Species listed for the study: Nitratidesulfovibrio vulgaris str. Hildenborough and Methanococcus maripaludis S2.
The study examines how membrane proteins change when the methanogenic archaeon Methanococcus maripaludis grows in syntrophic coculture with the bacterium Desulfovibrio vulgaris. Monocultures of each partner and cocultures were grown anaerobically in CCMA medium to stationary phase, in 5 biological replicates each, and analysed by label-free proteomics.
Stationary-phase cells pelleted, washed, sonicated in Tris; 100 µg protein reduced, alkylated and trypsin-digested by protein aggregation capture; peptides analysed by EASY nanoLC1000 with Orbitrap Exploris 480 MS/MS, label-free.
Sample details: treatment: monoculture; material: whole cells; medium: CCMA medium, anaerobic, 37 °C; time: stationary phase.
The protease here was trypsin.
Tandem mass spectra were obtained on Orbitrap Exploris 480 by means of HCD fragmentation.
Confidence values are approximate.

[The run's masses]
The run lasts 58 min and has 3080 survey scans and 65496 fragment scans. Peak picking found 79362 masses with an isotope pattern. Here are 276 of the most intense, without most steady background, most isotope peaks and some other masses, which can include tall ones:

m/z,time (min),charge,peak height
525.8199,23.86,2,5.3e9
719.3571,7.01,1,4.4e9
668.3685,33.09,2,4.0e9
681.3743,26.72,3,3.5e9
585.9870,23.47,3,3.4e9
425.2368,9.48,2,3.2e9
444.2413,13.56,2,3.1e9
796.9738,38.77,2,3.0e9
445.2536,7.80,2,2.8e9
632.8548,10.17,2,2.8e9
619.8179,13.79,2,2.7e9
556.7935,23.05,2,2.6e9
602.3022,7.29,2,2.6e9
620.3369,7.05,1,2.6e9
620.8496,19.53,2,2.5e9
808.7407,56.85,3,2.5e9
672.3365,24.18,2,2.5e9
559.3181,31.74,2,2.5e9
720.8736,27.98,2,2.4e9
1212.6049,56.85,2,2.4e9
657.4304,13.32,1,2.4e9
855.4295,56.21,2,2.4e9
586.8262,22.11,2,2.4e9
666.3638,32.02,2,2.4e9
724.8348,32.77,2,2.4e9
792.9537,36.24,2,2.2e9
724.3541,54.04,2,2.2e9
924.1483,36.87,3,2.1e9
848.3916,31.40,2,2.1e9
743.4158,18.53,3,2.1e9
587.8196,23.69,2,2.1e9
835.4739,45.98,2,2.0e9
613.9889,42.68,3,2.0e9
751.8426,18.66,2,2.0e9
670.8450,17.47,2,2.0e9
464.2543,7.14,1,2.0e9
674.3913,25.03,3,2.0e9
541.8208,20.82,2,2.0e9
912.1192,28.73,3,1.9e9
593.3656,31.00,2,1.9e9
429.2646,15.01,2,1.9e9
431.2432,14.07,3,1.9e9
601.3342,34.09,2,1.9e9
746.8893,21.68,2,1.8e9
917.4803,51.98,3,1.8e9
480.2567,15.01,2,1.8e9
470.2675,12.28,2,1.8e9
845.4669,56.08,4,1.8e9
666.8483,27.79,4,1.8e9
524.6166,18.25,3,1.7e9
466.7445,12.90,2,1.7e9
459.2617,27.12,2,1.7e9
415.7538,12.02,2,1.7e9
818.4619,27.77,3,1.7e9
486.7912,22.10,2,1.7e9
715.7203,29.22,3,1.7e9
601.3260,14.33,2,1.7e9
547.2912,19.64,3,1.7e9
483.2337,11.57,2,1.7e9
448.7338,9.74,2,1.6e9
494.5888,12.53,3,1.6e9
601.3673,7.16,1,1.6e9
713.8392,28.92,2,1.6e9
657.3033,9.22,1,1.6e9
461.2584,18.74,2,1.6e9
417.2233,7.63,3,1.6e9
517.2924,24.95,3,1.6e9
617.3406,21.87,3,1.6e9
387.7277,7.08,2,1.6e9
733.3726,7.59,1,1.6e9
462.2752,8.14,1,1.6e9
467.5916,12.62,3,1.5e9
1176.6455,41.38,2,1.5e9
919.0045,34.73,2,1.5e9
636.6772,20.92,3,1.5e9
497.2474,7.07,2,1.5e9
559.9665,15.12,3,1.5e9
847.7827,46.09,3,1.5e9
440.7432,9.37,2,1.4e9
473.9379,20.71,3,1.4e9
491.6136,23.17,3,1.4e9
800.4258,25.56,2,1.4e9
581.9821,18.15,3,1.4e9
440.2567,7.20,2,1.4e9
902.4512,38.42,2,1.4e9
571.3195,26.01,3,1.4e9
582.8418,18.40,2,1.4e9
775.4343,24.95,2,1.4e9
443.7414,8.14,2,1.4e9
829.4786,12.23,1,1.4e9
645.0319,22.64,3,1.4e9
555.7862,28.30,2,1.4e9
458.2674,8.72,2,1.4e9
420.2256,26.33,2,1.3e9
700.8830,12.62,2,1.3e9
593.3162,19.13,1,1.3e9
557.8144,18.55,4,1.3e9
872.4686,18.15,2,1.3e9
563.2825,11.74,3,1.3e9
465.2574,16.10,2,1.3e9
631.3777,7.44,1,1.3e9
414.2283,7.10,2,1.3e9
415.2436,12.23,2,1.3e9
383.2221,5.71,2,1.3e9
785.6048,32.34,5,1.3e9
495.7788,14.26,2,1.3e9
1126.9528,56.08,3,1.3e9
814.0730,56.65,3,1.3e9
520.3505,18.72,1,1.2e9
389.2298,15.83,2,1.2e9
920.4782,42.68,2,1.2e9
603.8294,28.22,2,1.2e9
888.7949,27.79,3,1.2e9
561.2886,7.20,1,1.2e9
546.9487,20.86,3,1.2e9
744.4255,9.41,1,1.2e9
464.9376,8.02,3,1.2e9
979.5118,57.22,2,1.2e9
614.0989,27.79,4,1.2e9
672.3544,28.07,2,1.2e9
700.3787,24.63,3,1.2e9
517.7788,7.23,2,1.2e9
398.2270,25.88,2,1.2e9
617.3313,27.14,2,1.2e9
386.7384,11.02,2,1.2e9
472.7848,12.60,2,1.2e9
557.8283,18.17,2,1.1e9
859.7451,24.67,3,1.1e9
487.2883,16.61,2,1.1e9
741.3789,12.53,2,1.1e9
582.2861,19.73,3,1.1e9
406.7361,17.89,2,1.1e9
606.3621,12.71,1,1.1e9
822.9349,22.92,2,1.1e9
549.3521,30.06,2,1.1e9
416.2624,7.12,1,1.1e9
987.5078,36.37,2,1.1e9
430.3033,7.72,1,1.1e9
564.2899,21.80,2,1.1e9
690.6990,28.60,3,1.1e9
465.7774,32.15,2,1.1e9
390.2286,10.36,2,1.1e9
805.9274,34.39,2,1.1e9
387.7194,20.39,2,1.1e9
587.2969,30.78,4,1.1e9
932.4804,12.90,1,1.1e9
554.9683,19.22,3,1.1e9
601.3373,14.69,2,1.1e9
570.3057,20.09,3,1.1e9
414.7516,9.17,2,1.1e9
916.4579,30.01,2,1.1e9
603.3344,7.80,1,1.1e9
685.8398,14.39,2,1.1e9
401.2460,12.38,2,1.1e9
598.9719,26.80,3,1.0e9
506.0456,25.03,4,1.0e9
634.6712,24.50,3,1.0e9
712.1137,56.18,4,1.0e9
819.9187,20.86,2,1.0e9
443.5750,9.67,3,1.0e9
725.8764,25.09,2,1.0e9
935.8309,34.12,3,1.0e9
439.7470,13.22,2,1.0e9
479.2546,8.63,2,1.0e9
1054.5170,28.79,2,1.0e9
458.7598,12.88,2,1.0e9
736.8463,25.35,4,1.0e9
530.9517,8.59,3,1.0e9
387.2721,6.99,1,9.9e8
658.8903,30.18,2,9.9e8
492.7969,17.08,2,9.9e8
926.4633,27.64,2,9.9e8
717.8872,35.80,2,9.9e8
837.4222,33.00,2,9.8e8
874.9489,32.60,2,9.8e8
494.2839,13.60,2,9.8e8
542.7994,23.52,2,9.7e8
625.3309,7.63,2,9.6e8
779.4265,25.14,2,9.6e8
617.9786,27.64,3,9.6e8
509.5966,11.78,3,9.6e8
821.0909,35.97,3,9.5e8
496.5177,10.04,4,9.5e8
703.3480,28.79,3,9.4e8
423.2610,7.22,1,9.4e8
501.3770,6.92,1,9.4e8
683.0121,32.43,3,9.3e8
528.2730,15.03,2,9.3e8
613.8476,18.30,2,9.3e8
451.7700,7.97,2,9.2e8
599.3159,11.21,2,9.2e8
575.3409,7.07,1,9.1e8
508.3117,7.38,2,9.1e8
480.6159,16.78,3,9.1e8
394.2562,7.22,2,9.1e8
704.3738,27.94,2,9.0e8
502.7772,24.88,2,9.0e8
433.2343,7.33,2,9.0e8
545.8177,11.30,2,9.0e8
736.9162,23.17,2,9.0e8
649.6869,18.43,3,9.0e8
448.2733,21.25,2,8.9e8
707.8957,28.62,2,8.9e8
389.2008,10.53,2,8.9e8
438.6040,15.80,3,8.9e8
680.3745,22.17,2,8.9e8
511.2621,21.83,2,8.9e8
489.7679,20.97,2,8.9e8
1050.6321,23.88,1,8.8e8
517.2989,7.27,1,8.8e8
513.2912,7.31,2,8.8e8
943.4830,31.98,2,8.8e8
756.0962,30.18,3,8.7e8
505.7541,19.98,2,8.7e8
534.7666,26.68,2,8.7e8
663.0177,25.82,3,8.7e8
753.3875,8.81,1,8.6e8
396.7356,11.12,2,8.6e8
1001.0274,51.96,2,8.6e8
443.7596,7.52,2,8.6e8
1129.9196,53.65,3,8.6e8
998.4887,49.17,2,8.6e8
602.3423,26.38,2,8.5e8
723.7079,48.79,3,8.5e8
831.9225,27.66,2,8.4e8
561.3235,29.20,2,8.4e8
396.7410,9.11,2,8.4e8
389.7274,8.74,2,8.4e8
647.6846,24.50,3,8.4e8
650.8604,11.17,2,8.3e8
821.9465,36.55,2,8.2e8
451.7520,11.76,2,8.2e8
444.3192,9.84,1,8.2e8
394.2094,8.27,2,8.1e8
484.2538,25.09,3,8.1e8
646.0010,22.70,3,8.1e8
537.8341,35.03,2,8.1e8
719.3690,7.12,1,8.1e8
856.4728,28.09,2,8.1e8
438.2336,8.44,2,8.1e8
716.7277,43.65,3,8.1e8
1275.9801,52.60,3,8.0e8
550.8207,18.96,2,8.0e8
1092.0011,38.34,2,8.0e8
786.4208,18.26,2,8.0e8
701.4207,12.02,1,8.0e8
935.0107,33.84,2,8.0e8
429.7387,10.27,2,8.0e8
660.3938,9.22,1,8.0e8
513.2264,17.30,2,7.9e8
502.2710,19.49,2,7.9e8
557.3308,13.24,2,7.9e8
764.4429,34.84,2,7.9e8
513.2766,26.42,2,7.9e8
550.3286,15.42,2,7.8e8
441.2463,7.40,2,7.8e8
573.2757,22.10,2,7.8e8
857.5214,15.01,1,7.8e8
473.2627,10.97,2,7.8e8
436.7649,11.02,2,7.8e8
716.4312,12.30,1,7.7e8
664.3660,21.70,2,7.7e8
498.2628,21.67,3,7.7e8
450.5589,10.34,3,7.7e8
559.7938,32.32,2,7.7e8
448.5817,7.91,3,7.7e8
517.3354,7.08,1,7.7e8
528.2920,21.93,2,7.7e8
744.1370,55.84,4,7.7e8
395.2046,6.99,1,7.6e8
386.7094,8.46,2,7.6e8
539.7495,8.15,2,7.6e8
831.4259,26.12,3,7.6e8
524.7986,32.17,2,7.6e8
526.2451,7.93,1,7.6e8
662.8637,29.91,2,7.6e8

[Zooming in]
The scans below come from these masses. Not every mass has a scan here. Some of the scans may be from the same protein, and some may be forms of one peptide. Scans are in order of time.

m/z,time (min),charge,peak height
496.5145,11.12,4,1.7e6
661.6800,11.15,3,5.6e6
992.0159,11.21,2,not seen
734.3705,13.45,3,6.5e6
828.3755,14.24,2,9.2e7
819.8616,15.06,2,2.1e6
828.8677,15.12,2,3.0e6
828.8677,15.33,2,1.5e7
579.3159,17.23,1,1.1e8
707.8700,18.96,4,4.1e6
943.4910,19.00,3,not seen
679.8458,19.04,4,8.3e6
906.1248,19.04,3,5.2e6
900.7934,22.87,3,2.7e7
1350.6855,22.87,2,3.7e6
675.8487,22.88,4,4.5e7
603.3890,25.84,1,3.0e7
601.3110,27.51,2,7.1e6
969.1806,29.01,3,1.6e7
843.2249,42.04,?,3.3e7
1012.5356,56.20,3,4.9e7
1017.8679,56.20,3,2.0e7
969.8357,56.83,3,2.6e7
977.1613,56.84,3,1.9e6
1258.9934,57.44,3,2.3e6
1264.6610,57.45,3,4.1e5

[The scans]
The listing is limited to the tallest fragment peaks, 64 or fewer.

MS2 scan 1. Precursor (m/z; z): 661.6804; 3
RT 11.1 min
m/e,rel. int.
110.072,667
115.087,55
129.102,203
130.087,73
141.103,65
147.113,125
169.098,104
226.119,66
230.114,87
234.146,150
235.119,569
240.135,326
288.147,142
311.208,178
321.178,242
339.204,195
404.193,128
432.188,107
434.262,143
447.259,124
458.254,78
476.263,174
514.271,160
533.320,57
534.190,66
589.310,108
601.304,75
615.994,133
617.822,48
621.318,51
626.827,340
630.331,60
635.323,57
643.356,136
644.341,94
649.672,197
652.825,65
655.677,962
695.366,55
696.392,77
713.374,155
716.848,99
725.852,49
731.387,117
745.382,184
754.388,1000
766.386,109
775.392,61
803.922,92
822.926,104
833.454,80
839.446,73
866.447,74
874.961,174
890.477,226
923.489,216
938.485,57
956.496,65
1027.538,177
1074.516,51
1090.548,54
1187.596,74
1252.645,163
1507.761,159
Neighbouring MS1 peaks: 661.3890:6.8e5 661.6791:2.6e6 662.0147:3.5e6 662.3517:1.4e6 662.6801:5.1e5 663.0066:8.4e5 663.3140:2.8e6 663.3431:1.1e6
Fragment matches:
y1 +K	147.113
y2 +S	234.146
y3 +S	321.178
y4 +I	434.262
y6 +YV	696.392
y7 +H	833.454
y8 +G	890.477
y9 +H	1027.538
y9++	514.271
y11 +PQ	1252.645
y11++	626.827
y14 +PGT	1507.761
y14++	754.388
y15++ +V	803.922
y16++ +A	839.446
y17++ +A	874.961
y18++ +P	923.489
y18+++	615.994
b2 +HP	235.119
b5 +AAV	476.263
b8 +PGT	731.387
b10 +PQ	956.496
b14++	725.852
b15++ +V	775.392
y1-H2O	129.102
y1-NH3	130.087
y11-H2O++	617.822
y14-H2O++	745.382
b3-H2O	288.147
b5-H2O	458.254
b8-H2O	713.374
b10-H2O	938.485
b13-H2O++	635.323
b14-H2O++	716.848
b15-H2O++	766.386
b16-H2O++	822.926
b17-H2O++	866.447
parent-H2O+++	655.677
int PA-CO	141.103
int PA	169.098
int PQ	226.119
int PAA	240.135
int PAAV	339.204
imm(H)	110.072
Candidate: HPAAVPGTPQHGHYVISSK
Assignment confidence: near certain, 99%

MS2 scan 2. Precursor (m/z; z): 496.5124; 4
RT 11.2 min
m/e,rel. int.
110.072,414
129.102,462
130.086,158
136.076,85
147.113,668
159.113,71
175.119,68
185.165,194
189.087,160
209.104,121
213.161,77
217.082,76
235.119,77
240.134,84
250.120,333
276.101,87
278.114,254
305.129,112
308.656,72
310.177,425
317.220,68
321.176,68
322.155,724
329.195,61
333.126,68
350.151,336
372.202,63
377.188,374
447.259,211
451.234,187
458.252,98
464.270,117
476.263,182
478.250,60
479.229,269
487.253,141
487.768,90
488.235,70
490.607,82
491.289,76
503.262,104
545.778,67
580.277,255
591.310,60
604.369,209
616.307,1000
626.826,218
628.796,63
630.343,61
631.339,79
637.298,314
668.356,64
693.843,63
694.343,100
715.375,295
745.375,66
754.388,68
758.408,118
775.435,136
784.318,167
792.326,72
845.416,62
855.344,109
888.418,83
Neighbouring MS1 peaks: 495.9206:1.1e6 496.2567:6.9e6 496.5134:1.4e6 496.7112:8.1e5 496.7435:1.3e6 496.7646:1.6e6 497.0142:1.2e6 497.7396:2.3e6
Same neutral mass as scan 1, at another charge and at about the same time. Shared peaks include that scan's b2, b5, y1, y3, y11++ and y14++.
Fragment matches:
y1 +K	147.113
y3 +SS	321.176
y11++	626.826
y14++ +PGT	754.388
y14+++	503.262
b2 +HP	235.119
b4 +AA	377.188
b5 +V	476.263
b7 +PG	630.343
y1-H2O	129.102
y1-NH3	130.086
y14-H2O++	745.375
b5-H2O	458.252
int PAA	240.134
imm(H)	110.072
imm(Y)	136.076
Candidate: HPAAVPGTPQHGHYVISSK
Assignment confidence: very likely, 90%

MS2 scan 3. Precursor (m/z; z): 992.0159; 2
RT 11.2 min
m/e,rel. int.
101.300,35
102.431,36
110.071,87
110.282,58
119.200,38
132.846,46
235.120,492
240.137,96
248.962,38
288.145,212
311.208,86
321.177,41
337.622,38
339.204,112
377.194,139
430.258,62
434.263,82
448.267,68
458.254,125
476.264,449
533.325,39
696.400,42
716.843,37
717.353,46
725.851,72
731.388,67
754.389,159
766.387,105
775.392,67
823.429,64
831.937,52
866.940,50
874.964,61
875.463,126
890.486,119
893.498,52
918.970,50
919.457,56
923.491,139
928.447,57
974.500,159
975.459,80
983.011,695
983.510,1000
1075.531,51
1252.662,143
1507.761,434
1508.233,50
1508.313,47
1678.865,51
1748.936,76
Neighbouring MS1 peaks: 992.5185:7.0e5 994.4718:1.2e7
The same neutral mass as scan 1, in a different charge state and at about the same time. Recurring here: that scan's y4, y6, y8, y11, y14, y14++, y17++ and y18++.
Fragment matches:
y3 +SSK	321.177
y4 +I	434.263
y5 +V	533.325
y6 +Y	696.400
y8 +GH	890.486
y11 +PQH	1252.662
y14 +PGT	1507.761
y14++	754.389
y17 +AAV	1748.936
y17++	874.964
y18++ +P	923.491
b2 +HP	235.120
b4 +AA	377.194
b5 +V	476.264
b8 +PGT	731.388
b14++	725.851
b15++ +V	775.392
b16++ +I	831.937
b17++ +S	875.463
b18++ +S	918.970
b3-H2O	288.145
b5-H2O	458.254
b11-H2O	1075.531
b14-H2O++	716.843
b14-NH3++	717.353
b15-H2O++	766.387
b16-NH3++	823.429
b17-NH3++	866.940
a5	448.267
parent-H2O++	983.011
parent-NH3++	983.510
int PAA	240.137
int PAAV	339.204
imm(H)	110.071
Candidate: HPAAVPGTPQHGHYVISSK
Assignment confidence: near certain, 99%

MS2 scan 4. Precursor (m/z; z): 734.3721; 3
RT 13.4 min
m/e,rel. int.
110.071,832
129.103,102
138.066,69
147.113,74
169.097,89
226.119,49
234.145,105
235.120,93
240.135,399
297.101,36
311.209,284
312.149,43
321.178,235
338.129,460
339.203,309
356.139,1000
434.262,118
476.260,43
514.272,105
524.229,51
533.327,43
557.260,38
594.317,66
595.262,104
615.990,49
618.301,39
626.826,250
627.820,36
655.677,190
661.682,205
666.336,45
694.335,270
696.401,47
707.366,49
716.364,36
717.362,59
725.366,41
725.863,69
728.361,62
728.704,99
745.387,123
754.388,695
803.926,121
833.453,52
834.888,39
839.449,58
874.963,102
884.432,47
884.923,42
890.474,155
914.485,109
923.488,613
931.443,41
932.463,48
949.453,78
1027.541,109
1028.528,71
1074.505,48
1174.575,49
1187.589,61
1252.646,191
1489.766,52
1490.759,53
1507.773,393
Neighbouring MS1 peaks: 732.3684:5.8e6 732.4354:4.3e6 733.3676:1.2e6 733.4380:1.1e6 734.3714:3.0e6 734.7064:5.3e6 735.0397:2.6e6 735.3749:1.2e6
Relative to scan 2, the neutral mass is about 218.07 Da heavier. Shared peaks include that scan's y1, y3, y11++ and y14++. Moved by the same mass: scan 2's b4 to 595.262 (b6 here), b5 to 694.335 (b7 here).
Fragment matches:
y1 +K	147.113
y2 +S	234.145
y3 +S	321.178
y4 +I	434.262
y5 +V	533.327
y6 +Y	696.401
y7 +H	833.453
y8 +G	890.474
y9 +H	1027.541
y9++	514.272
y11 +PQ	1252.646
y11++	626.826
y14 +PGT	1507.773
y14++	754.388
y15++ +V	803.926
y16++ +A	839.449
y17++ +A	874.963
y18++ +P	923.488
y18+++	615.990
y19+++ +H	661.682
b3 +SMH	356.139
b5 +PA	524.229
b6 +A	595.262
b7 +V	694.335
b10 +PGT	949.453
b12 +PQ	1174.575
b16++	834.888
b17++ +V	884.432
y1-H2O	129.103
y14-H2O	1489.766
y14-H2O++	745.387
y18-H2O++	914.485
b3-H2O	338.129
b10-H2O	931.443
b18-NH3++	932.463
a7	666.336
parent-H2O+++	728.361
int PA	169.097
int PQ	226.119
int HP	235.120
int PAA	240.135
int PAAV	339.203
int PQHGH	557.260
int PGTPQH	618.301
imm(H)	110.071
y14-H2O iso1	1490.759
Candidate: SMHPAAVPGTPQHGHYVISSK
Assignment confidence: near certain, 99%

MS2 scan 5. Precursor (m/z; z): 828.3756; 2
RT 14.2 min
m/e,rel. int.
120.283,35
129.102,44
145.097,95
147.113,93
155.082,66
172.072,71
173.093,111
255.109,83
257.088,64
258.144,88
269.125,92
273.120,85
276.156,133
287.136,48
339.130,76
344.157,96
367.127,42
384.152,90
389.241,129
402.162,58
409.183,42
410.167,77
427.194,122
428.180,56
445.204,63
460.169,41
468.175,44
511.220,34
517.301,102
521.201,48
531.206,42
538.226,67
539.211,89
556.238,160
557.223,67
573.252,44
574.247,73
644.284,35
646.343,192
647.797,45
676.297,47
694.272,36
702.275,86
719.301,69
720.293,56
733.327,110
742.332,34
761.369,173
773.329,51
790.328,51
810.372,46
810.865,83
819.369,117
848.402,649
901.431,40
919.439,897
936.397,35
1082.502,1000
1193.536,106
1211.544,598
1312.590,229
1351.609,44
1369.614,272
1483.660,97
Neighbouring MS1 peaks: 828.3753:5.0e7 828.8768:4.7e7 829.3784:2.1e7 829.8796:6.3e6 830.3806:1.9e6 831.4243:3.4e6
Fragment matches:
y1 +K	147.113
y2 +E	276.156
y3 +I	389.241
y4 +Q	517.301
y5 +E	646.343
y6 +D	761.369
y7 +S	848.402
y8 +A	919.439
y9 +Y	1082.502
y10 +E	1211.544
y11 +T	1312.590
y12 +G	1369.614
y13 +N	1483.660
y13++	742.332
b2 +AT	173.093
b3 +N	287.136
b4 +G	344.157
b5 +T	445.204
b6 +E	574.247
y1-H2O	129.102
y2-H2O	258.144
y8-H2O	901.431
y10-H2O	1193.536
y11-H2O++	647.797
y12-H2O	1351.609
y13-H2O++	733.327
b2-H2O	155.082
b3-H2O	269.125
b5-H2O	427.194
b5-NH3	428.180
b6-H2O	556.238
b6-NH3	557.223
b7-H2O	719.301
a2	145.097
parent-H2O++	819.369
int NG	172.072
int TNG-H2O	255.109
int TNG	273.120
int NGTE	402.162
int SDEQ	460.169
Candidate: ATNGTEYASDEQIEK
Assignment confidence: near certain, 99%

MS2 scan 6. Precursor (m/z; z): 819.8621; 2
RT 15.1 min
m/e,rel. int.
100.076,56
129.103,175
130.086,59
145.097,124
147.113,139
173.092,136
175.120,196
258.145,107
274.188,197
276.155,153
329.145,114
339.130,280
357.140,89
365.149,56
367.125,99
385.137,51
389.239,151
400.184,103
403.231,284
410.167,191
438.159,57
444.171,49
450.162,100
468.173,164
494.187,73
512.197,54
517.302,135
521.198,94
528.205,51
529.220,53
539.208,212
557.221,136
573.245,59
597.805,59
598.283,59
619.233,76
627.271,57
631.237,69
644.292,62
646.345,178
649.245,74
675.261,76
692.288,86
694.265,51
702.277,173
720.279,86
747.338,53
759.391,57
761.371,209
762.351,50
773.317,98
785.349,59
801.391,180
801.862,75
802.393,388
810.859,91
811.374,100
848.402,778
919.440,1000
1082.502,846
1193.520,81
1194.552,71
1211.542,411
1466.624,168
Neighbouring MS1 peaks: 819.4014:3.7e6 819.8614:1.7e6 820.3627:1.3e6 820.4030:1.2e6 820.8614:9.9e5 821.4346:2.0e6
Relative to scan 5, this peptide measures about 17.03 Da lighter. The peaks in common include scan 5's y3, y4, y5, y6, y7, y8, y9 and y10. Shifted by that mass: that scan's b6 to 557.221, y13 to 1466.624.
Fragment matches:
y1 +K	147.113
y2 +E	276.155
y3 +I	389.239
y4 +Q	517.302
y5 +E	646.345
y6 +D	761.371
y7 +S	848.402
y8 +A	919.440
y9 +Y	1082.502
y10 +E	1211.542
y13 +N[Ammonia-loss]GT	1466.624
b2 +AT	173.092
b6	557.221
b7 +Y	720.279
y1-H2O	129.103
y1-NH3	130.086
y2-H2O	258.145
y10-H2O	1193.520
b5-H2O	410.167
b6-H2O	539.208
b7-H2O	702.277
b8-H2O	773.317
a2	145.097
a7	692.288
parent-H2O++	810.859
int TN[Ammonia-loss]GT	357.140
int N[Ammonia-loss]GTE	385.137
Candidate: ATN[Ammonia-loss]GTEYASDEQIEK
Assignment confidence: likely, 70%
Alternative assignments: anything else (long shot, 30%)

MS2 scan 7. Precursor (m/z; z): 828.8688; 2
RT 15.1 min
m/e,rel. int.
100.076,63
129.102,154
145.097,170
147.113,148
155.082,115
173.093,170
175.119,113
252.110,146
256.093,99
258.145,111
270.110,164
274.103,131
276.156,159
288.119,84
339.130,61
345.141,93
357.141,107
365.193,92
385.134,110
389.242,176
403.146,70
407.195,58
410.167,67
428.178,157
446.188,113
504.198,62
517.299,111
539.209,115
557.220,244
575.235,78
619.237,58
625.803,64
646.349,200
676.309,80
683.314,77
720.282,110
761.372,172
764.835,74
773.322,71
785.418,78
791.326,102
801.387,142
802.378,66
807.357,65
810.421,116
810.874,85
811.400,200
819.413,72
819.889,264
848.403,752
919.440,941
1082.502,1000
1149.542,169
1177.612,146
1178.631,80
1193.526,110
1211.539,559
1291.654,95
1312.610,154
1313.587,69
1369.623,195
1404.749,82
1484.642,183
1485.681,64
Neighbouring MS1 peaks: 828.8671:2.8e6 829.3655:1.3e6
Relative to scan 5, this peptide measures about 0.99 Da heavier. Shared peaks include that scan's y4, y5, y6, y7, y8, y9, y10 and y12. Shifted by that mass: that scan's b3 to 288.119, b4 to 345.141, b5 to 446.188, b6 to 575.235, y13 to 1484.642.
Fragment matches:
y1 +K	147.113
y2 +E	276.156
y3 +I	389.242
y4 +Q	517.299
y5 +E	646.349
y6 +D	761.372
y7 +S	848.403
y8 +A	919.440
y9 +Y	1082.502
y10 +E	1211.539
y12 +GT	1369.623
y13 +N[Deamidated]	1484.642
b2 +AT	173.093
b3 +N[Deamidated]	288.119
b4 +G	345.141
b5 +T	446.188
b6 +E	575.235
y1-H2O	129.102
y2-H2O	258.145
y10-H2O	1193.526
y12-H2O++	676.309
b2-H2O	155.082
b3-H2O	270.110
b5-H2O	428.178
b6-H2O	557.220
b7-H2O	720.282
b8-H2O	791.326
a2	145.097
int TN[Deamidated]G-H2O	256.093
int TN[Deamidated]G	274.103
int N[Deamidated]GTE	403.146
Candidate: ATN[Deamidated]GTEYASDEQIEK
Assignment confidence: near certain, 99%

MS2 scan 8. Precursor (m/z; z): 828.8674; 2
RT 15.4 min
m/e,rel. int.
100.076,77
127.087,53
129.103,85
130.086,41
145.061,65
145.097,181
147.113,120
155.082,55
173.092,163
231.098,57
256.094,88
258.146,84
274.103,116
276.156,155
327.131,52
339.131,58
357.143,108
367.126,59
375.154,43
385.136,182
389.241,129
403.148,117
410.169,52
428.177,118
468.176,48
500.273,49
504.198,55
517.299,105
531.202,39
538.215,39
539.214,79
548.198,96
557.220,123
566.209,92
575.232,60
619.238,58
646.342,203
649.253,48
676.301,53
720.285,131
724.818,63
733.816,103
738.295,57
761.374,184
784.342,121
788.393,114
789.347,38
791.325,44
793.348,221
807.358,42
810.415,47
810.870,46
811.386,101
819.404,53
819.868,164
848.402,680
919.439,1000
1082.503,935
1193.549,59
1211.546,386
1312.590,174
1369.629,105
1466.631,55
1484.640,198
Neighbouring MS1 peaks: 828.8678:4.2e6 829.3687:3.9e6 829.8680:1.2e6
Same precursor as scan 7 and at about the same time. The peaks in common include that scan's y4, y5, y6, y7, y8, y9, y10 and y13.
Fragment matches:
y1 +K	147.113
y2 +E	276.156
y3 +I	389.241
y4 +Q	517.299
y5 +E	646.342
y6 +D	761.374
y7 +S	848.402
y8 +A	919.439
y9 +Y	1082.503
y10 +E	1211.546
y11 +T	1312.590
y13 +N[Deamidated]G	1484.640
y14++ +T	793.348
b2 +AT	173.092
b6	575.232
b7 +Y	738.295
y1-H2O	129.103
y1-NH3	130.086
y2-H2O	258.146
y4-NH3	500.273
y12-H2O++	676.301
y13-H2O	1466.631
y13-H2O++	733.816
y14-H2O++	784.342
b2-H2O	155.082
b4-H2O	327.131
b5-H2O	428.177
b6-H2O	557.220
b7-H2O	720.285
b8-H2O	791.325
a2	145.097
parent-H2O++	819.868
int TE	231.098
int TN[Deamidated]G-H2O	256.094
int TN[Deamidated]G	274.103
int TN[Deamidated]GT	375.154
int N[Deamidated]GTE	403.148
Candidate: ATN[Deamidated]GTEYASDEQIEK
Assignment confidence: near certain, 99%

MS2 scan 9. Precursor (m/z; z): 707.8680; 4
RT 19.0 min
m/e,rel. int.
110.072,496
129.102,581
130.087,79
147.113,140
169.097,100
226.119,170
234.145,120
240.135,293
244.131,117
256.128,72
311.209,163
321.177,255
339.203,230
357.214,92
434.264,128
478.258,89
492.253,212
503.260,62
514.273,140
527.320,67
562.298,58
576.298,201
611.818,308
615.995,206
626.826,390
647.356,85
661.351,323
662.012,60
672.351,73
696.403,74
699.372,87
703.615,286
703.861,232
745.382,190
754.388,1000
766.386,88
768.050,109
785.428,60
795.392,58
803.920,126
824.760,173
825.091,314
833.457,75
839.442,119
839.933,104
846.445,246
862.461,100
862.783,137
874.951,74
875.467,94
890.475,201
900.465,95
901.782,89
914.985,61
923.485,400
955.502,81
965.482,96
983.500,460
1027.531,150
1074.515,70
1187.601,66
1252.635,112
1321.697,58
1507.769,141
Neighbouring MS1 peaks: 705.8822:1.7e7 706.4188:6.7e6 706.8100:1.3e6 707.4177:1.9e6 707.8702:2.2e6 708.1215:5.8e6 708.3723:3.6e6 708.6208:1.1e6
Compared with scan 4, the neutral mass is about 627.35 Da heavier. The peaks in common include that scan's y11++, y14, y14++, y15++, y16++, y17++, y18++ and y18+++. Shifted by that mass: scan 4's b3 to 983.500 (b9 here), b7 to 1321.697 (b13 here).
Fragment matches:
y1 +K	147.113
y2 +S	234.145
y3 +S	321.177
y4 +I	434.264
y6 +YV	696.403
y7 +H	833.457
y8 +G	890.475
y9 +H	1027.531
y9++	514.273
y11 +PQ	1252.635
y11++	626.826
y14 +PGT	1507.769
y14++	754.388
y14+++	503.260
y15++ +V	803.920
y16++ +A	839.442
y17++ +A	874.951
y18++ +P	923.485
y18+++	615.995
y22+++	768.050
y24+++ +GI	824.760
y25+++ +I	862.461
b2 +KD	244.131
b3 +I	357.214
b5 +GI	527.320
b8 +TSM	846.445
b9 +H	983.500
b9++	492.253
b11++ +PA	576.298
b12++ +A	611.818
b13 +V	1321.697
b13++	661.351
y1-H2O	129.102
y1-NH3	130.087
y14-H2O++	745.382
b2-H2O	226.119
b3-H2O	339.203
b9-H2O	965.482
a9	955.502
parent-NH3++++	703.615
int PA	169.097
int PAA	240.135
int PGT	256.128
imm(H)	110.072
parent-NH3++++ iso1	703.861
y24+++ iso1	825.091
Candidate: KDIGITSMHPAAVPGTPQHGHYVISSK
Assignment confidence: near certain, 99%

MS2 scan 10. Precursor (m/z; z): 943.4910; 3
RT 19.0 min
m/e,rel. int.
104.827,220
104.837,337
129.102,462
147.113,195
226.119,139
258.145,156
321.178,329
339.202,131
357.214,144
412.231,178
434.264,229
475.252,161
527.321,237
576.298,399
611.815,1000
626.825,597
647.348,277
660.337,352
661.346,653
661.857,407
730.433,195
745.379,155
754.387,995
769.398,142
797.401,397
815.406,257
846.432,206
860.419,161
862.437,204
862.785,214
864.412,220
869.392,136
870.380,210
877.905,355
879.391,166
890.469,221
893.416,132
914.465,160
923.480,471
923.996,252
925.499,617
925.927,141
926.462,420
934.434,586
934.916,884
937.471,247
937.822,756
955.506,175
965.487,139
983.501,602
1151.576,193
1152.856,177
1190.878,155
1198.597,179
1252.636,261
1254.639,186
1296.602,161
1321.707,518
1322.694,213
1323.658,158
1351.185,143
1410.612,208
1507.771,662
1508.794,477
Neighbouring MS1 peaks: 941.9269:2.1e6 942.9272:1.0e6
Same neutral mass as scan 9, at another charge and at about the same time. Shared peaks include that scan's y3, y4, y8, y11, y11++, y14, y14++ and y18++.
Fragment matches:
y1 +K	147.113
y3 +SS	321.178
y4 +I	434.264
y8	890.469
y11 +PQH	1252.636
y11++	626.825
y14 +PGT	1507.771
y14++	754.387
y18++	923.480
b3 +KDI	357.214
b5 +GI	527.321
b8 +TSM	846.432
b9 +H	983.501
b11 +PA	1151.576
b11++	576.298
b12++ +A	611.815
b13 +V	1321.707
b13++	661.346
b24++	1254.639
y1-H2O	129.102
y14-H2O++	745.379
y18-H2O++	914.465
b2-H2O	226.119
b3-H2O	339.202
b9-H2O	965.487
a9	955.506
parent-H2O+++	937.471
parent-NH3+++	937.822
Candidate: KDIGITSMHPAAVPGTPQHGHYVISSK
Assignment confidence: very likely, 90%

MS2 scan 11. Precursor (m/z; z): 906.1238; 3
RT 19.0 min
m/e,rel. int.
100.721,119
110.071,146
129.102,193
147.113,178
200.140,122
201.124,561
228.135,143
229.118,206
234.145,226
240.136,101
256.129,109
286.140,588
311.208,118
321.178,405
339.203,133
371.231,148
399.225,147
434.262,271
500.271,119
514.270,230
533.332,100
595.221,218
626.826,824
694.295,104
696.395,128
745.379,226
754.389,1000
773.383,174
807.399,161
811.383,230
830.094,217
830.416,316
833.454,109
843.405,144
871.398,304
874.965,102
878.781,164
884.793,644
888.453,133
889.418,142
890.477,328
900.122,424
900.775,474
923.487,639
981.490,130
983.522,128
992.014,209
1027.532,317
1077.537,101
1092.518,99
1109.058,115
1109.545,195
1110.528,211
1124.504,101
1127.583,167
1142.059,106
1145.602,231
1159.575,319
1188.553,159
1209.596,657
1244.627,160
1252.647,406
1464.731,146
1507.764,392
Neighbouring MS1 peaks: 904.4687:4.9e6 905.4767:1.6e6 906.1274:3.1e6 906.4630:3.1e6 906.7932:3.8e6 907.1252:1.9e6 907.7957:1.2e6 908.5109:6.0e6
Relative to scan 9, this peptide measures about 112.09 Da lighter. The peaks in common include scan 9's y9, y9++, y11, y11++, y14, y14++, y17++ and y18++. Moved by the same mass: scan 9's b9 to 871.398 (b8 here), b13 to 1209.596 (b12 here).
Fragment matches:
y1 +K	147.113
y2 +S	234.145
y3 +S	321.178
y4 +I	434.262
y5 +V	533.332
y6 +Y	696.395
y7 +H	833.454
y8 +G	890.477
y9 +H	1027.532
y9++	514.270
y11 +PQ	1252.647
y11++	626.826
y14 +PGT	1507.764
y14++	754.389
y17++ +AAV	874.965
y18++ +P	923.487
y19++ +H	992.014
y21++ +SM[Oxidation]	1109.058
y22++ +T	1159.575
y24++ +GI	1244.627
b2 +DI	229.118
b3 +G	286.140
b4 +I	399.225
b5 +T	500.271
b8 +SM[Oxidation]H	871.398
b11 +PAA	1110.528
b12 +V	1209.596
b15 +PGT	1464.731
b21++	1092.518
b22++ +V	1142.059
y1-H2O	129.102
y14-H2O++	745.379
b8-CH4SO	807.399
b12-CH4SO	1145.602
a2	201.124
a4	371.231
a8	843.405
parent-CH4SO+++	884.793
parent-H2O+++	900.122
int PAA	240.136
int PGT	256.129
int PAAV	339.203
imm(H)	110.071
Candidate: DIGITSM[Oxidation]HPAAVPGTPQHGHYVISSK
Assignment confidence: near certain, 99%

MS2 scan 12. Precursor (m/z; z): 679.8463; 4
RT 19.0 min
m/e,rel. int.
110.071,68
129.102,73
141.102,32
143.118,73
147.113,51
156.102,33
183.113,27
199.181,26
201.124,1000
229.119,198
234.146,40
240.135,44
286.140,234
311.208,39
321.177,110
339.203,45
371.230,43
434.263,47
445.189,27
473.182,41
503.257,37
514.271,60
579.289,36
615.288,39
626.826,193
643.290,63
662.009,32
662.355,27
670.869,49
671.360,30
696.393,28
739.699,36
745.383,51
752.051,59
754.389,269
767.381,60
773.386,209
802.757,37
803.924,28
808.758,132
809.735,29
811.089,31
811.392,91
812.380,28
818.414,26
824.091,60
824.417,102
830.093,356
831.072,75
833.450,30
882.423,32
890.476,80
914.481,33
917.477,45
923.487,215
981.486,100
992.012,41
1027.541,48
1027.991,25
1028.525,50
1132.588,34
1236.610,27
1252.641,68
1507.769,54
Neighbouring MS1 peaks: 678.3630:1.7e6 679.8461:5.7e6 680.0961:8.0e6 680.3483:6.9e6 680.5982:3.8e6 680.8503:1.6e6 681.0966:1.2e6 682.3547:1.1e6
Same neutral mass as scan 11, at another charge and at about the same time. Shared peaks include scan 11's y9, y9++, y11, y11++, y14, y14++, y18++ and y19++.
Fragment matches:
y1 +K	147.113
y2 +S	234.146
y3 +S	321.177
y4 +I	434.263
y6 +YV	696.393
y7 +H	833.450
y8 +G	890.476
y9 +H	1027.541
y9++	514.271
y11 +PQ	1252.641
y11++	626.826
y14 +PGT	1507.769
y14++	754.389
y14+++	503.257
y15++ +V	803.924
y18++ +PAA	923.487
y19++ +H	992.012
y21+++ +SM[Oxidation]	739.699
y22+++ +T	773.386
y24+++ +GI	830.093
b2 +DI	229.119
b3 +G	286.140
y1-H2O	129.102
y14-H2O++	745.383
y18-H2O++	914.481
a2	201.124
int PAA	240.135
int PAAV	339.203
int TSM[Oxidation]H	473.182
imm(H)	110.071
Candidate: DIGITSM[Oxidation]HPAAVPGTPQHGHYVISSK
Assignment confidence: near certain, 99%

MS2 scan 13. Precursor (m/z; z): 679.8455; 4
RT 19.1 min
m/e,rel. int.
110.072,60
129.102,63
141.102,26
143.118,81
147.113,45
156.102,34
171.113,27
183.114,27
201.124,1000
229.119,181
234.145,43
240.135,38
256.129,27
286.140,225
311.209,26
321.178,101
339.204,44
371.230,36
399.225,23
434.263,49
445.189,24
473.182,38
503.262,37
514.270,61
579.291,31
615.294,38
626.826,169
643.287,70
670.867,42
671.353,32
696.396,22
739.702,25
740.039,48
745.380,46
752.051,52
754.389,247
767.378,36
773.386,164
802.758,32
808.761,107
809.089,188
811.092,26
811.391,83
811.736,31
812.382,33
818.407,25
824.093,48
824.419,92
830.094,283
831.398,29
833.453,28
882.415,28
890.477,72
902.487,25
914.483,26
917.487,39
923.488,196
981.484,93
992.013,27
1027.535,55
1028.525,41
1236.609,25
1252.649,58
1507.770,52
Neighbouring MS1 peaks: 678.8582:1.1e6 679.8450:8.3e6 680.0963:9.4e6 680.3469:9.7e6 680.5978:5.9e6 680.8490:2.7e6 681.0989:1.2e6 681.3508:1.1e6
The same precursor as scan 12 and at about the same time. The peaks in common include scan 12's y14, y14++, y14+++, y18++, y19++, y21+++, y22+++ and y24+++.
Fragment matches:
y1 +K	147.113
y2 +S	234.145
y3 +S	321.178
y4 +I	434.263
y6 +YV	696.396
y7 +H	833.453
y8 +G	890.477
y9 +H	1027.535
y9++	514.270
y11 +PQ	1252.649
y11++	626.826
y14 +PGT	1507.770
y14++	754.389
y14+++	503.262
y18++	923.488
y19++ +H	992.013
y21+++ +SM[Oxidation]	739.702
y22+++ +T	773.386
y24+++ +GI	830.094
b2 +DI	229.119
b3 +G	286.140
b4 +I	399.225
y1-H2O	129.102
y14-H2O++	745.380
y18-H2O++	914.483
a2	201.124
a4	371.230
int IG-CO	143.118
int IG	171.113
int PAA	240.135
int PGT	256.129
int PAAV	339.204
int TSM[Oxidation]H	473.182
imm(H)	110.072
y21+++ iso1	740.039
Candidate: DIGITSM[Oxidation]HPAAVPGTPQHGHYVISSK
Assignment confidence: near certain, 99%

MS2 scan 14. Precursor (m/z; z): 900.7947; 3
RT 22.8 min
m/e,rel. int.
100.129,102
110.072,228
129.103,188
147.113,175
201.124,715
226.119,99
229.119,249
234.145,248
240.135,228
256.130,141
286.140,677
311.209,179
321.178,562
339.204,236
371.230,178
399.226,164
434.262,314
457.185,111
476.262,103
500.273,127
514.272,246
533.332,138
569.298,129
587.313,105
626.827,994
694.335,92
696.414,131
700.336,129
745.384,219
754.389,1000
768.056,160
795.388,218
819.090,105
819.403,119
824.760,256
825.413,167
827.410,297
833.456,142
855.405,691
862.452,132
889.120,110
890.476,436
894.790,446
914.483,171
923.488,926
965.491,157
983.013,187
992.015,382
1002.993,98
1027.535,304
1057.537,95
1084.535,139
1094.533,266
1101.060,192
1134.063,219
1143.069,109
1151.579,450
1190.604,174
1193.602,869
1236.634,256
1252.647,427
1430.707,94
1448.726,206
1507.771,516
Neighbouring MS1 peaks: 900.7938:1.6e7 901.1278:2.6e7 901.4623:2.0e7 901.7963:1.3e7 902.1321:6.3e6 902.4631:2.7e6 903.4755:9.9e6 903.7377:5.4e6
Relative to scan 11, this peptide measures about 15.99 Da lighter. The peaks in common include scan 11's y9, y9++, y11, y11++, y14, y14++, y18++ and y19++. Moved by the same mass, divided by the ion's charge: that scan's b8 to 855.405, b11 to 1094.533, b12 to 1193.602, b15 to 1448.726, b22++ to 1134.063.
Fragment matches:
y1 +K	147.113
y2 +S	234.145
y3 +S	321.178
y4 +I	434.262
y5 +V	533.332
y7 +HY	833.456
y8 +G	890.476
y9 +H	1027.535
y9++	514.272
y11 +PQ	1252.647
y11++	626.827
y14 +PGT	1507.771
y14++	754.389
y18++	923.488
y19++ +H	992.015
y20++ +M	1057.537
y21++ +S	1101.060
y22++ +T	1151.579
y24++ +GI	1236.634
y24+++	824.760
y25+++ +I	862.452
b2 +DI	229.119
b3 +G	286.140
b4 +I	399.226
b5 +T	500.273
b8 +SMH	855.405
b11 +PAA	1094.533
b12 +V	1193.602
b15 +PGT	1448.726
b20++	1002.993
b22++ +YV	1134.063
b23++ +I	1190.604
y1-H2O	129.103
y14-H2O++	745.384
y18-H2O++	914.483
y19-H2O++	983.013
y22-NH3++	1143.069
b6-H2O	569.298
b7-H2O	700.336
b15-H2O	1430.707
a2	201.124
a4	371.230
a8	827.410
parent-H2O+++	894.790
int PQ	226.119
int PAA	240.135
int PGT	256.130
int PAAV	339.204
int TSMH	457.185
imm(H)	110.072
Candidate: DIGITSMHPAAVPGTPQHGHYVISSK
Assignment confidence: near certain, 99%

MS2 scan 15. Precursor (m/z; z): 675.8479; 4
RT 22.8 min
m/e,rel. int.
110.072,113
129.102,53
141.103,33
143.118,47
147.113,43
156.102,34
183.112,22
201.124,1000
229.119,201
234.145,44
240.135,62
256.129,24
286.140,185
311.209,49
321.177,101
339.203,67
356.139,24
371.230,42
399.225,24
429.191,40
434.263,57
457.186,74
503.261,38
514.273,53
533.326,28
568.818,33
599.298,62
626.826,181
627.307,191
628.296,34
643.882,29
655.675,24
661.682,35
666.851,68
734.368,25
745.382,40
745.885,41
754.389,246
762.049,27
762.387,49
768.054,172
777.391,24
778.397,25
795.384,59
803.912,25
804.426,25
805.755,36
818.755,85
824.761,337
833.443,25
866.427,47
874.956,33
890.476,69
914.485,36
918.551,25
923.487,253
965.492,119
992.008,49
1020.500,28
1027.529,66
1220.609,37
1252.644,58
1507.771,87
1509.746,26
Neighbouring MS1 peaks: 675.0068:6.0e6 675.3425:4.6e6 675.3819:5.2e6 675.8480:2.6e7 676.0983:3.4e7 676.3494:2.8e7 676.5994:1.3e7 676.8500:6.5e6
The same neutral mass as scan 14, at another charge and at about the same time. Shared peaks include that scan's y9++, y11, y11++, y14, y14++, y18++, y19++ and y24+++.
Fragment matches:
y1 +K	147.113
y2 +S	234.145
y3 +S	321.177
y4 +I	434.263
y5 +V	533.326
y8 +GHY	890.476
y9 +H	1027.529
y9++	514.273
y11 +PQ	1252.644
y11++	626.826
y14 +PGT	1507.771
y14++	754.389
y14+++	503.261
y17++ +AAV	874.956
y18++ +P	923.487
y19++ +H	992.008
y19+++	661.682
y21+++ +SM	734.368
y22+++ +T	768.054
y23+++ +I	805.755
y24+++ +G	824.761
b2 +DI	229.119
b3 +G	286.140
b4 +I	399.225
y1-H2O	129.102
y14-H2O++	745.382
y18-H2O++	914.485
a2	201.124
a4	371.230
int PAA	240.135
int PGT	256.129
int PAAV	339.203
int SMH	356.139
int TSMH	457.186
imm(H)	110.072
y14-H2O++ iso1	745.885
Candidate: DIGITSMHPAAVPGTPQHGHYVISSK
Assignment confidence: near certain, 99%

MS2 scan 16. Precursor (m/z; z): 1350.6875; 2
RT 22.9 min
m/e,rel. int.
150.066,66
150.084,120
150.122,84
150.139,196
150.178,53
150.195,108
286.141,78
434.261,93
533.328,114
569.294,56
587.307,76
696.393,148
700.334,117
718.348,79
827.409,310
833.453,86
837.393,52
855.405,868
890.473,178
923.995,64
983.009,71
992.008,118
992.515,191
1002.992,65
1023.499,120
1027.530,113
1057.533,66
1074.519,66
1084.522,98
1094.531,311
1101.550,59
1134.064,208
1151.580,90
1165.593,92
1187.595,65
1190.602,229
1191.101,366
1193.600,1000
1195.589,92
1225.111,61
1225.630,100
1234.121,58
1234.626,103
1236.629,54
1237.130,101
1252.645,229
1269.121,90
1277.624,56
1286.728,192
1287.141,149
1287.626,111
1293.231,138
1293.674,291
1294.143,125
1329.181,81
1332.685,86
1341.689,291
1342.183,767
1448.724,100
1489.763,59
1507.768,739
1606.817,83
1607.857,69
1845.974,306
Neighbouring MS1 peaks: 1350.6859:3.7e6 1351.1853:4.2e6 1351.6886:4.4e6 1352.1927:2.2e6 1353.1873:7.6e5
The same neutral mass as scan 14, in a different charge state and at about the same time. The peaks in common include scan 14's y8, y9, y11, y14, y19++, y20++, y22++ and y24++.
Fragment matches:
y4	434.261
y5 +V	533.328
y6 +Y	696.393
y7 +H	833.453
y8 +G	890.473
y9 +H	1027.530
y11 +PQ	1252.645
y14 +PGT	1507.768
y15 +V	1606.817
y18 +PAA	1845.974
y19++ +H	992.008
y20++ +M	1057.533
y22++ +TS	1151.580
y24++ +GI	1236.629
b3 +DIG	286.141
b6 +ITS	587.307
b7 +M	718.348
b8 +H	855.405
b10 +PA	1023.499
b11 +A	1094.531
b12 +V	1193.600
b15 +PGT	1448.724
b20++	1002.992
b21++ +Y	1084.522
b22++ +V	1134.064
b23++ +I	1190.602
b24++ +S	1234.121
b25++ +S	1277.624
y11-H2O	1234.626
y14-H2O	1489.763
y19-H2O++	983.009
b6-H2O	569.294
b7-H2O	700.334
b8-H2O	837.393
b24-H2O++	1225.111
b25-NH3++	1269.121
a8	827.409
parent-H2O++	1341.689
parent-NH3++	1342.183
y19++ iso1	992.515
b23++ iso1	1191.101
y24++ iso1	1237.130
Candidate: DIGITSMHPAAVPGTPQHGHYVISSK
Assignment confidence: near certain, 99%

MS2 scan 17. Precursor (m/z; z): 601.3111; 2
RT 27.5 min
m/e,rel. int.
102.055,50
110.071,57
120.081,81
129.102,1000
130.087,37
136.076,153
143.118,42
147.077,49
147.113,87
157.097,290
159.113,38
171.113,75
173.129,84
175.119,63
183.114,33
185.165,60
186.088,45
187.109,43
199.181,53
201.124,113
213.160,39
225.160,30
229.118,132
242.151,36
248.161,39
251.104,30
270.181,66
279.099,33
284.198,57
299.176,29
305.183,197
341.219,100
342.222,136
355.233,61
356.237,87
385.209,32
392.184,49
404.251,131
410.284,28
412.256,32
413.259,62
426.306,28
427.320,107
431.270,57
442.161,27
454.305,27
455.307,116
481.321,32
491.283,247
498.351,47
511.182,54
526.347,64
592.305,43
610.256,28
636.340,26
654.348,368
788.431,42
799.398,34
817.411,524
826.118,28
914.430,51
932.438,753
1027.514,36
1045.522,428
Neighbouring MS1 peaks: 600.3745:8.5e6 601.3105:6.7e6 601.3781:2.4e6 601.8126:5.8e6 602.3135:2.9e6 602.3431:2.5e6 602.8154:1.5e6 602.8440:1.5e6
Fragment matches:
y1 +K	147.113
y2 +T	248.161
y3 +G	305.183
y4 +V	404.251
y5 +S	491.283
y6 +Y	654.348
y7 +Y	817.411
y8 +D	932.438
y9 +L	1045.522
b2 +GV	157.097
b3 +L	270.181
b4 +D	385.209
y1-NH3	130.087
y6-H2O	636.340
y7-H2O	799.398
y8-H2O	914.430
y9-H2O	1027.514
a2	129.102
parent-H2O++	592.305
int SV-CO	159.113
int VL-CO	185.165
int SV	187.109
int LD-CO	201.124
int VL	213.160
int LD	229.118
int YS	251.104
int DY	279.099
int LDY	392.184
int DYY	442.161
imm(Y)	136.076
Candidate: GVLDYYSVGTK
Assignment confidence: near certain, 99%

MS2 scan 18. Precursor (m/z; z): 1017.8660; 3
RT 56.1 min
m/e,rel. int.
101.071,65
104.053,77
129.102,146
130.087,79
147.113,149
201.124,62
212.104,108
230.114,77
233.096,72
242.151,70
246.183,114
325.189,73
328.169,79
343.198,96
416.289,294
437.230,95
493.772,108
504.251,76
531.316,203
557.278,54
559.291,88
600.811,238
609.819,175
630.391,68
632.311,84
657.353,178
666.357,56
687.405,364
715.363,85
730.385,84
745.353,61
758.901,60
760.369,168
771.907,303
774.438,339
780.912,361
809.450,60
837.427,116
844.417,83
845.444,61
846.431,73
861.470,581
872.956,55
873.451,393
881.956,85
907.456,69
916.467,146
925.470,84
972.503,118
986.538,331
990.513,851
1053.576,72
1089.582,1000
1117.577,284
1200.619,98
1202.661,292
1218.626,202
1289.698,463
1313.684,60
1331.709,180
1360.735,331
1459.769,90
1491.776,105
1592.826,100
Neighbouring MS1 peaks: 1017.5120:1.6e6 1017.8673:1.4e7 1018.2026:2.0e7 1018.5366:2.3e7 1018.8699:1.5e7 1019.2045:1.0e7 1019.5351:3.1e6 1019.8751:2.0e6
Fragment matches:
y1 +K	147.113
y2 +V	246.183
y4 +GL	416.289
y5 +D	531.316
y7 +GV	687.405
y8 +S	774.438
y9 +S	861.470
y10 +E	990.513
y11 +V	1089.582
y12 +L	1202.661
y13 +S	1289.698
y14 +A	1360.735
y15 +M	1491.776
y16 +T	1592.826
b4	504.251
b5 +Q	632.311
b6 +Q	760.369
b7 +I	873.451
b7++	437.230
b8 +L	986.538
b8++	493.772
b9 +M	1117.577
b9++	559.291
b10 +T	1218.626
b10++	609.819
b11 +L	1331.709
b11++	666.357
b12 +Q	1459.769
b12++	730.385
b13++ +T	780.912
b14++ +M	846.431
b15++ +A	881.956
b16++ +S	925.470
y1-H2O	129.102
y1-NH3	130.087
y10-H2O	972.503
b7-CH4SO	809.450
b9-CH4SO	1053.576
b10-H2O	1200.619
b10-H2O++	600.811
b11-H2O++	657.353
b13-H2O++	771.907
b14-H2O++	837.427
b16-H2O++	916.467
int SL	201.124
int QT-H2O	212.104
int QT	230.114
int MT	233.096
int QI	242.151
int TLQ-H2O	325.189
int TLQ	343.198
imm(Q)	101.071
imm(M)	104.053
Candidate: KM[Oxidation]VEQQILMTLQTMASLVESSGVDGLVK
Assignment confidence: toss-up, 50%
Alternative assignments: KM[Oxidation]VEQQILMTLQTMASIVESSGVDGLVK (toss-up, 50%)

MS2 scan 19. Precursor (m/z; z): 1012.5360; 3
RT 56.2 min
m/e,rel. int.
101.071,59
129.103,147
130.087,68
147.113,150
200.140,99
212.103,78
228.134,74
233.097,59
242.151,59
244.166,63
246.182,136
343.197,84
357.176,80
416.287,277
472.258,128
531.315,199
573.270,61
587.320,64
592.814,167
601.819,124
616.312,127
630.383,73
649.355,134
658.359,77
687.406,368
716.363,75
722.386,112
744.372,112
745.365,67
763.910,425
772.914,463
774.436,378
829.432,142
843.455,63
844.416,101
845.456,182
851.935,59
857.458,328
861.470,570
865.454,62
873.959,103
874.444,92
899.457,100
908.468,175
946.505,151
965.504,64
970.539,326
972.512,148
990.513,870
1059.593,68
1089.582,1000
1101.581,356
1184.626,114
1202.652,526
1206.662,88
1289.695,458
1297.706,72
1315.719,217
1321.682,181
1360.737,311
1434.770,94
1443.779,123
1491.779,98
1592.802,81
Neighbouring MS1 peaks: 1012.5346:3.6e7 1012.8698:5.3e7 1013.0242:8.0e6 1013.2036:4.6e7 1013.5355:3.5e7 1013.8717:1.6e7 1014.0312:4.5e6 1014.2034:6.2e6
Fragment matches:
y1 +K	147.113
y2 +V	246.182
y4 +GL	416.287
y5 +D	531.315
y6 +V	630.383
y7 +G	687.406
y8 +S	774.436
y9 +S	861.470
y10 +E	990.513
y11 +V	1089.582
y13 +SL	1289.695
y14 +A	1360.737
y15 +M	1491.779
b5	616.312
b6 +Q	744.372
b7 +I	857.458
b8 +L	970.539
b9 +M	1101.581
b10++ +T	601.819
b11 +L	1315.719
b11++	658.359
b12 +Q	1443.779
b12++	722.386
b13++ +T	772.914
b15++ +MA	873.959
y1-H2O	129.103
y1-NH3	130.087
y9-H2O	843.455
y17-H2O++	851.935
b10-H2O	1184.626
b10-H2O++	592.814
b11-H2O	1297.706
b11-H2O++	649.355
b13-H2O++	763.910
b14-H2O++	829.432
b16-H2O++	908.468
b17-NH3++	965.504
int MT	233.097
int QI	242.151
int TLQ	343.197
int VEQ	357.176
imm(Q)	101.071
Candidate: KMVEQQILMTLQTMASLVESSGVDGLVK
Assignment confidence: toss-up, 50%
Alternative assignments: KMVEQQILMTLQTMASIVESSGVDGLVK (toss-up, 50%)

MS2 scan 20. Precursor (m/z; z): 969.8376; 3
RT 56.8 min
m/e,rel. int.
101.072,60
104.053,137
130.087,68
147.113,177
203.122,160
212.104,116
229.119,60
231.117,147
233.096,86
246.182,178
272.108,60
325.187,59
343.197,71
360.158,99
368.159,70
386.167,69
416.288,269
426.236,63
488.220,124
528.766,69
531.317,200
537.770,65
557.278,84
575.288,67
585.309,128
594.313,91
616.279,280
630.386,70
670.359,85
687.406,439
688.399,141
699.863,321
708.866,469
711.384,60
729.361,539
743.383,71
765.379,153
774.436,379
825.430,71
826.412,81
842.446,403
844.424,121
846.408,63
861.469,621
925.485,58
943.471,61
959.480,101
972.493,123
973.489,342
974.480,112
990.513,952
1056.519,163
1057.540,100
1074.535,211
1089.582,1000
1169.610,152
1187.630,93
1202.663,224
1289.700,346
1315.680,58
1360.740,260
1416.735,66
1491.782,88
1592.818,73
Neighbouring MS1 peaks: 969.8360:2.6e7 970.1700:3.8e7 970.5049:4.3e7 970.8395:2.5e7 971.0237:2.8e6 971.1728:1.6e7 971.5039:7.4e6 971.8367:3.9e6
Fragment matches:
y1 +K	147.113
y2 +V	246.182
y4 +GL	416.288
y5 +D	531.317
y6 +V	630.386
y7 +G	687.406
y8 +S	774.436
y9 +S	861.469
y10 +E	990.513
y11 +V	1089.582
y12 +L	1202.663
y13 +S	1289.700
y14 +A	1360.740
y15 +M	1491.782
y16 +T	1592.818
b2 +MV	231.117
b3 +E	360.158
b4 +Q	488.220
b5 +Q	616.279
b6 +I	729.361
b7 +L	842.446
b8 +M	973.489
b9 +T	1074.535
b10 +L	1187.630
b11 +Q	1315.680
b12 +T	1416.735
y1-NH3	130.087
y10-H2O	972.493
b7-NH3	825.430
b9-H2O	1056.519
b10-H2O	1169.610
a2	203.122
int VE	229.119
int MT	233.096
int TLQ-H2O	325.187
int TLQ	343.197
int EQQ-H2O	368.159
int EQQ	386.167
imm(Q)	101.072
imm(M)	104.053
Candidate: MVEQQILMTLQTMASLVESSGVDGLVK
Assignment confidence: toss-up, 50%
Alternative assignments: MVEQQILMTLQTMASIVESSGVDGLVK (toss-up, 50%)

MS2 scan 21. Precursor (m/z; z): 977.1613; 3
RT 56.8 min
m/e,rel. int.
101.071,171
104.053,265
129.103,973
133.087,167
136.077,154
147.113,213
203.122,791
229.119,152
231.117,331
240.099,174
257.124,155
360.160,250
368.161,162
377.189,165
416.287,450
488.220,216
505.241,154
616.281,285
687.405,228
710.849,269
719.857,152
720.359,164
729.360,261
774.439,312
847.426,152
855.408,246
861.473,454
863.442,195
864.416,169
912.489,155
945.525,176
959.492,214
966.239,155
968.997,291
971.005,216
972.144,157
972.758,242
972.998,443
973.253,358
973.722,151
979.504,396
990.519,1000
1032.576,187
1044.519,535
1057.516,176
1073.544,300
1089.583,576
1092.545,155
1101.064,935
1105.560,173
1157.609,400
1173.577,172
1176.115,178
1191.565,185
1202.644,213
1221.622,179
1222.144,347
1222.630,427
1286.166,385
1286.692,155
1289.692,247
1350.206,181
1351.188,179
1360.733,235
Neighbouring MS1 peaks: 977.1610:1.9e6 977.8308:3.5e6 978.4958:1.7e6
Fragment matches: no ion series assigned
Candidate: no confident match

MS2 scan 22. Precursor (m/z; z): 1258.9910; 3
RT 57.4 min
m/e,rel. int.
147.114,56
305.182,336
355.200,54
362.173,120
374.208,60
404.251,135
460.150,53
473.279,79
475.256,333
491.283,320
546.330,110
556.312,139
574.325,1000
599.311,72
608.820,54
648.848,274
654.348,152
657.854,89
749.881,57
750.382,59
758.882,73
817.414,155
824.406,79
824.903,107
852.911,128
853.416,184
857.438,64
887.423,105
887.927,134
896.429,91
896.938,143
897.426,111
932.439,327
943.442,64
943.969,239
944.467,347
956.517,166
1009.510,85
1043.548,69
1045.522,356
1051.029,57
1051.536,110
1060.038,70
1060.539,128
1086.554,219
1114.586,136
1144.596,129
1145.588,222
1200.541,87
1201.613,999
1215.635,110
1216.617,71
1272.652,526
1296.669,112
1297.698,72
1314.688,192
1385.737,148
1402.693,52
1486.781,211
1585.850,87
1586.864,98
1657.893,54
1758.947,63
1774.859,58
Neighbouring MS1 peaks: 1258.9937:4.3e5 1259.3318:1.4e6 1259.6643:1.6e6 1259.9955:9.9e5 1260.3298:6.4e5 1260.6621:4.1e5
Against scan 17, this peptide measures about 2573.34 Da heavier. Recurring here: scan 17's y1, y3, y4, y5, y6, y7, y8 and y9.
Fragment matches:
y1 +K	147.114
y3 +GT	305.182
y4 +V	404.251
y5 +S	491.283
y6 +Y	654.348
y7 +Y	817.414
y8 +D	932.439
y9 +L	1045.522
y10 +V	1144.596
y11 +G	1201.613
y12 +A	1272.652
y13 +L	1385.737
y14 +T	1486.781
y15 +V	1585.850
b3 +TPY	362.173
b4 +L	475.256
b5 +V	574.325
b8 +PAD	857.438
b9 +V	956.517
b10 +S	1043.548
b11 +A	1114.586
b12 +T	1215.635
b13 +V	1314.688
y5-H2O	473.279
b5-H2O	556.312
a5	546.330
int PYL	374.208
y15 iso1	1586.864
Candidate: TPYLVPADVSATVSDMGSLLTAVTLAGVLDYYSVGTK
Assignment confidence: near certain, 99%

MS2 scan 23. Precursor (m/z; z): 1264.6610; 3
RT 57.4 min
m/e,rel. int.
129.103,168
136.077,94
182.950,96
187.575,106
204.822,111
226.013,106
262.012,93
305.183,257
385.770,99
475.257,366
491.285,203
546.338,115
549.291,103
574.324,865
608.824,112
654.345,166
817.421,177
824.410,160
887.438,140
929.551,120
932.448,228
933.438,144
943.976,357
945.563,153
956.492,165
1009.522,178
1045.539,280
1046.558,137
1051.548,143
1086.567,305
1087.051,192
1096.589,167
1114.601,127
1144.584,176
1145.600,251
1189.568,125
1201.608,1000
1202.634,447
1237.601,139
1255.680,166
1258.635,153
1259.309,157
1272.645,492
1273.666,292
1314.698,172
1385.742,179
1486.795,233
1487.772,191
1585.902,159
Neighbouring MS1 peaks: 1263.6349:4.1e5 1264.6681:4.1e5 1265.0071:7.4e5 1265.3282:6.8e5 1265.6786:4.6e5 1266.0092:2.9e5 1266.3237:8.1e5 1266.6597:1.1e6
Fragment matches:
y3 +GTK	305.183
y5 +SV	491.285
y6 +Y	654.345
y7 +Y	817.421
y8 +D	932.448
y9 +L	1045.539
y10 +V	1144.584
y11 +G	1201.608
y12 +A	1272.645
y13 +L	1385.742
y14 +T	1486.795
b4	475.257
b5 +V	574.324
b9	956.492
b13	1314.698
y1-H2O	129.103
b11-H2O	1096.589
parent-NH3+++	1258.635
imm(Y)	136.077
Candidate: TPYLVPADVSATVSDM[Oxidation]GSLLTAVTLAGVLDYYSVGTK selected as M+1
Assignment confidence: very likely, 90%

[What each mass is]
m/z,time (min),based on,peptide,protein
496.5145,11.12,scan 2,HPAAVPGTPQHGHYVISSK,hmdII
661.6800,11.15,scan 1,HPAAVPGTPQHGHYVISSK,hmdII
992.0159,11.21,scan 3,HPAAVPGTPQHGHYVISSK,hmdII
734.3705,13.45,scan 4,SMHPAAVPGTPQHGHYVISSK,hmdII
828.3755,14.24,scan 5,ATNGTEYASDEQIEK,hmdII
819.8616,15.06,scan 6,ATN[Ammonia-loss]GTEYASDEQIEK (uncertain),"hmdII, if the peptide is right"
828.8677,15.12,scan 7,ATN[Deamidated]GTEYASDEQIEK,hmdII
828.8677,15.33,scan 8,ATN[Deamidated]GTEYASDEQIEK,hmdII
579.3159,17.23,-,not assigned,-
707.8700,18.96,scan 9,KDIGITSMHPAAVPGTPQHGHYVISSK,hmdII
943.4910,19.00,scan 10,KDIGITSMHPAAVPGTPQHGHYVISSK,hmdII
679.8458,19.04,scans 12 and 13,DIGITSM[Oxidation]HPAAVPGTPQHGHYVISSK,hmdII
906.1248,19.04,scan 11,DIGITSM[Oxidation]HPAAVPGTPQHGHYVISSK,hmdII
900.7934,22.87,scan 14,DIGITSMHPAAVPGTPQHGHYVISSK,hmdII
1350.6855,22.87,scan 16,DIGITSMHPAAVPGTPQHGHYVISSK,hmdII
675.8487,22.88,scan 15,DIGITSMHPAAVPGTPQHGHYVISSK,hmdII
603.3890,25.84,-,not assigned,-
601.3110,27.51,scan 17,GVLDYYSVGTK,hmdII
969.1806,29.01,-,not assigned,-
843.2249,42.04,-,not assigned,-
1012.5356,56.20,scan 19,KMVEQQILMTLQTMASLVESSGVDGLVK (I or L uncertain),hmdII
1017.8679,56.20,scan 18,KM[Oxidation]VEQQILMTLQTMASLVESSGVDGLVK (I or L uncertain),hmdII
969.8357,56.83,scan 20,MVEQQILMTLQTMASLVESSGVDGLVK (I or L uncertain),hmdII
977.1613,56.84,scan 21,not assigned,-
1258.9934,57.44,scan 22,TPYLVPADVSATVSDMGSLLTAVTLAGVLDYYSVGTK,hmdII
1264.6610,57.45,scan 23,TPYLVPADVSATVSDM[Oxidation]GSLLTAVTLAGVLDYYSVGTK selected as M+1,hmdII

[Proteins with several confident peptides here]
- Scans 1, 2, 3, 4, 5, 7, 8, 9, 10, 11, 12, 13, 14, 15, 16, 17, 18, 19, 20, 22 and 23: 9 peptides of H(2)-forming methylenetetrahydromethanopterin dehydrogenase related protein (hmdII, Q6LWJ3). These scans cover residues 136-177, 188-224 and 231-258 of its 341 residues. Scan 6 may belong here too.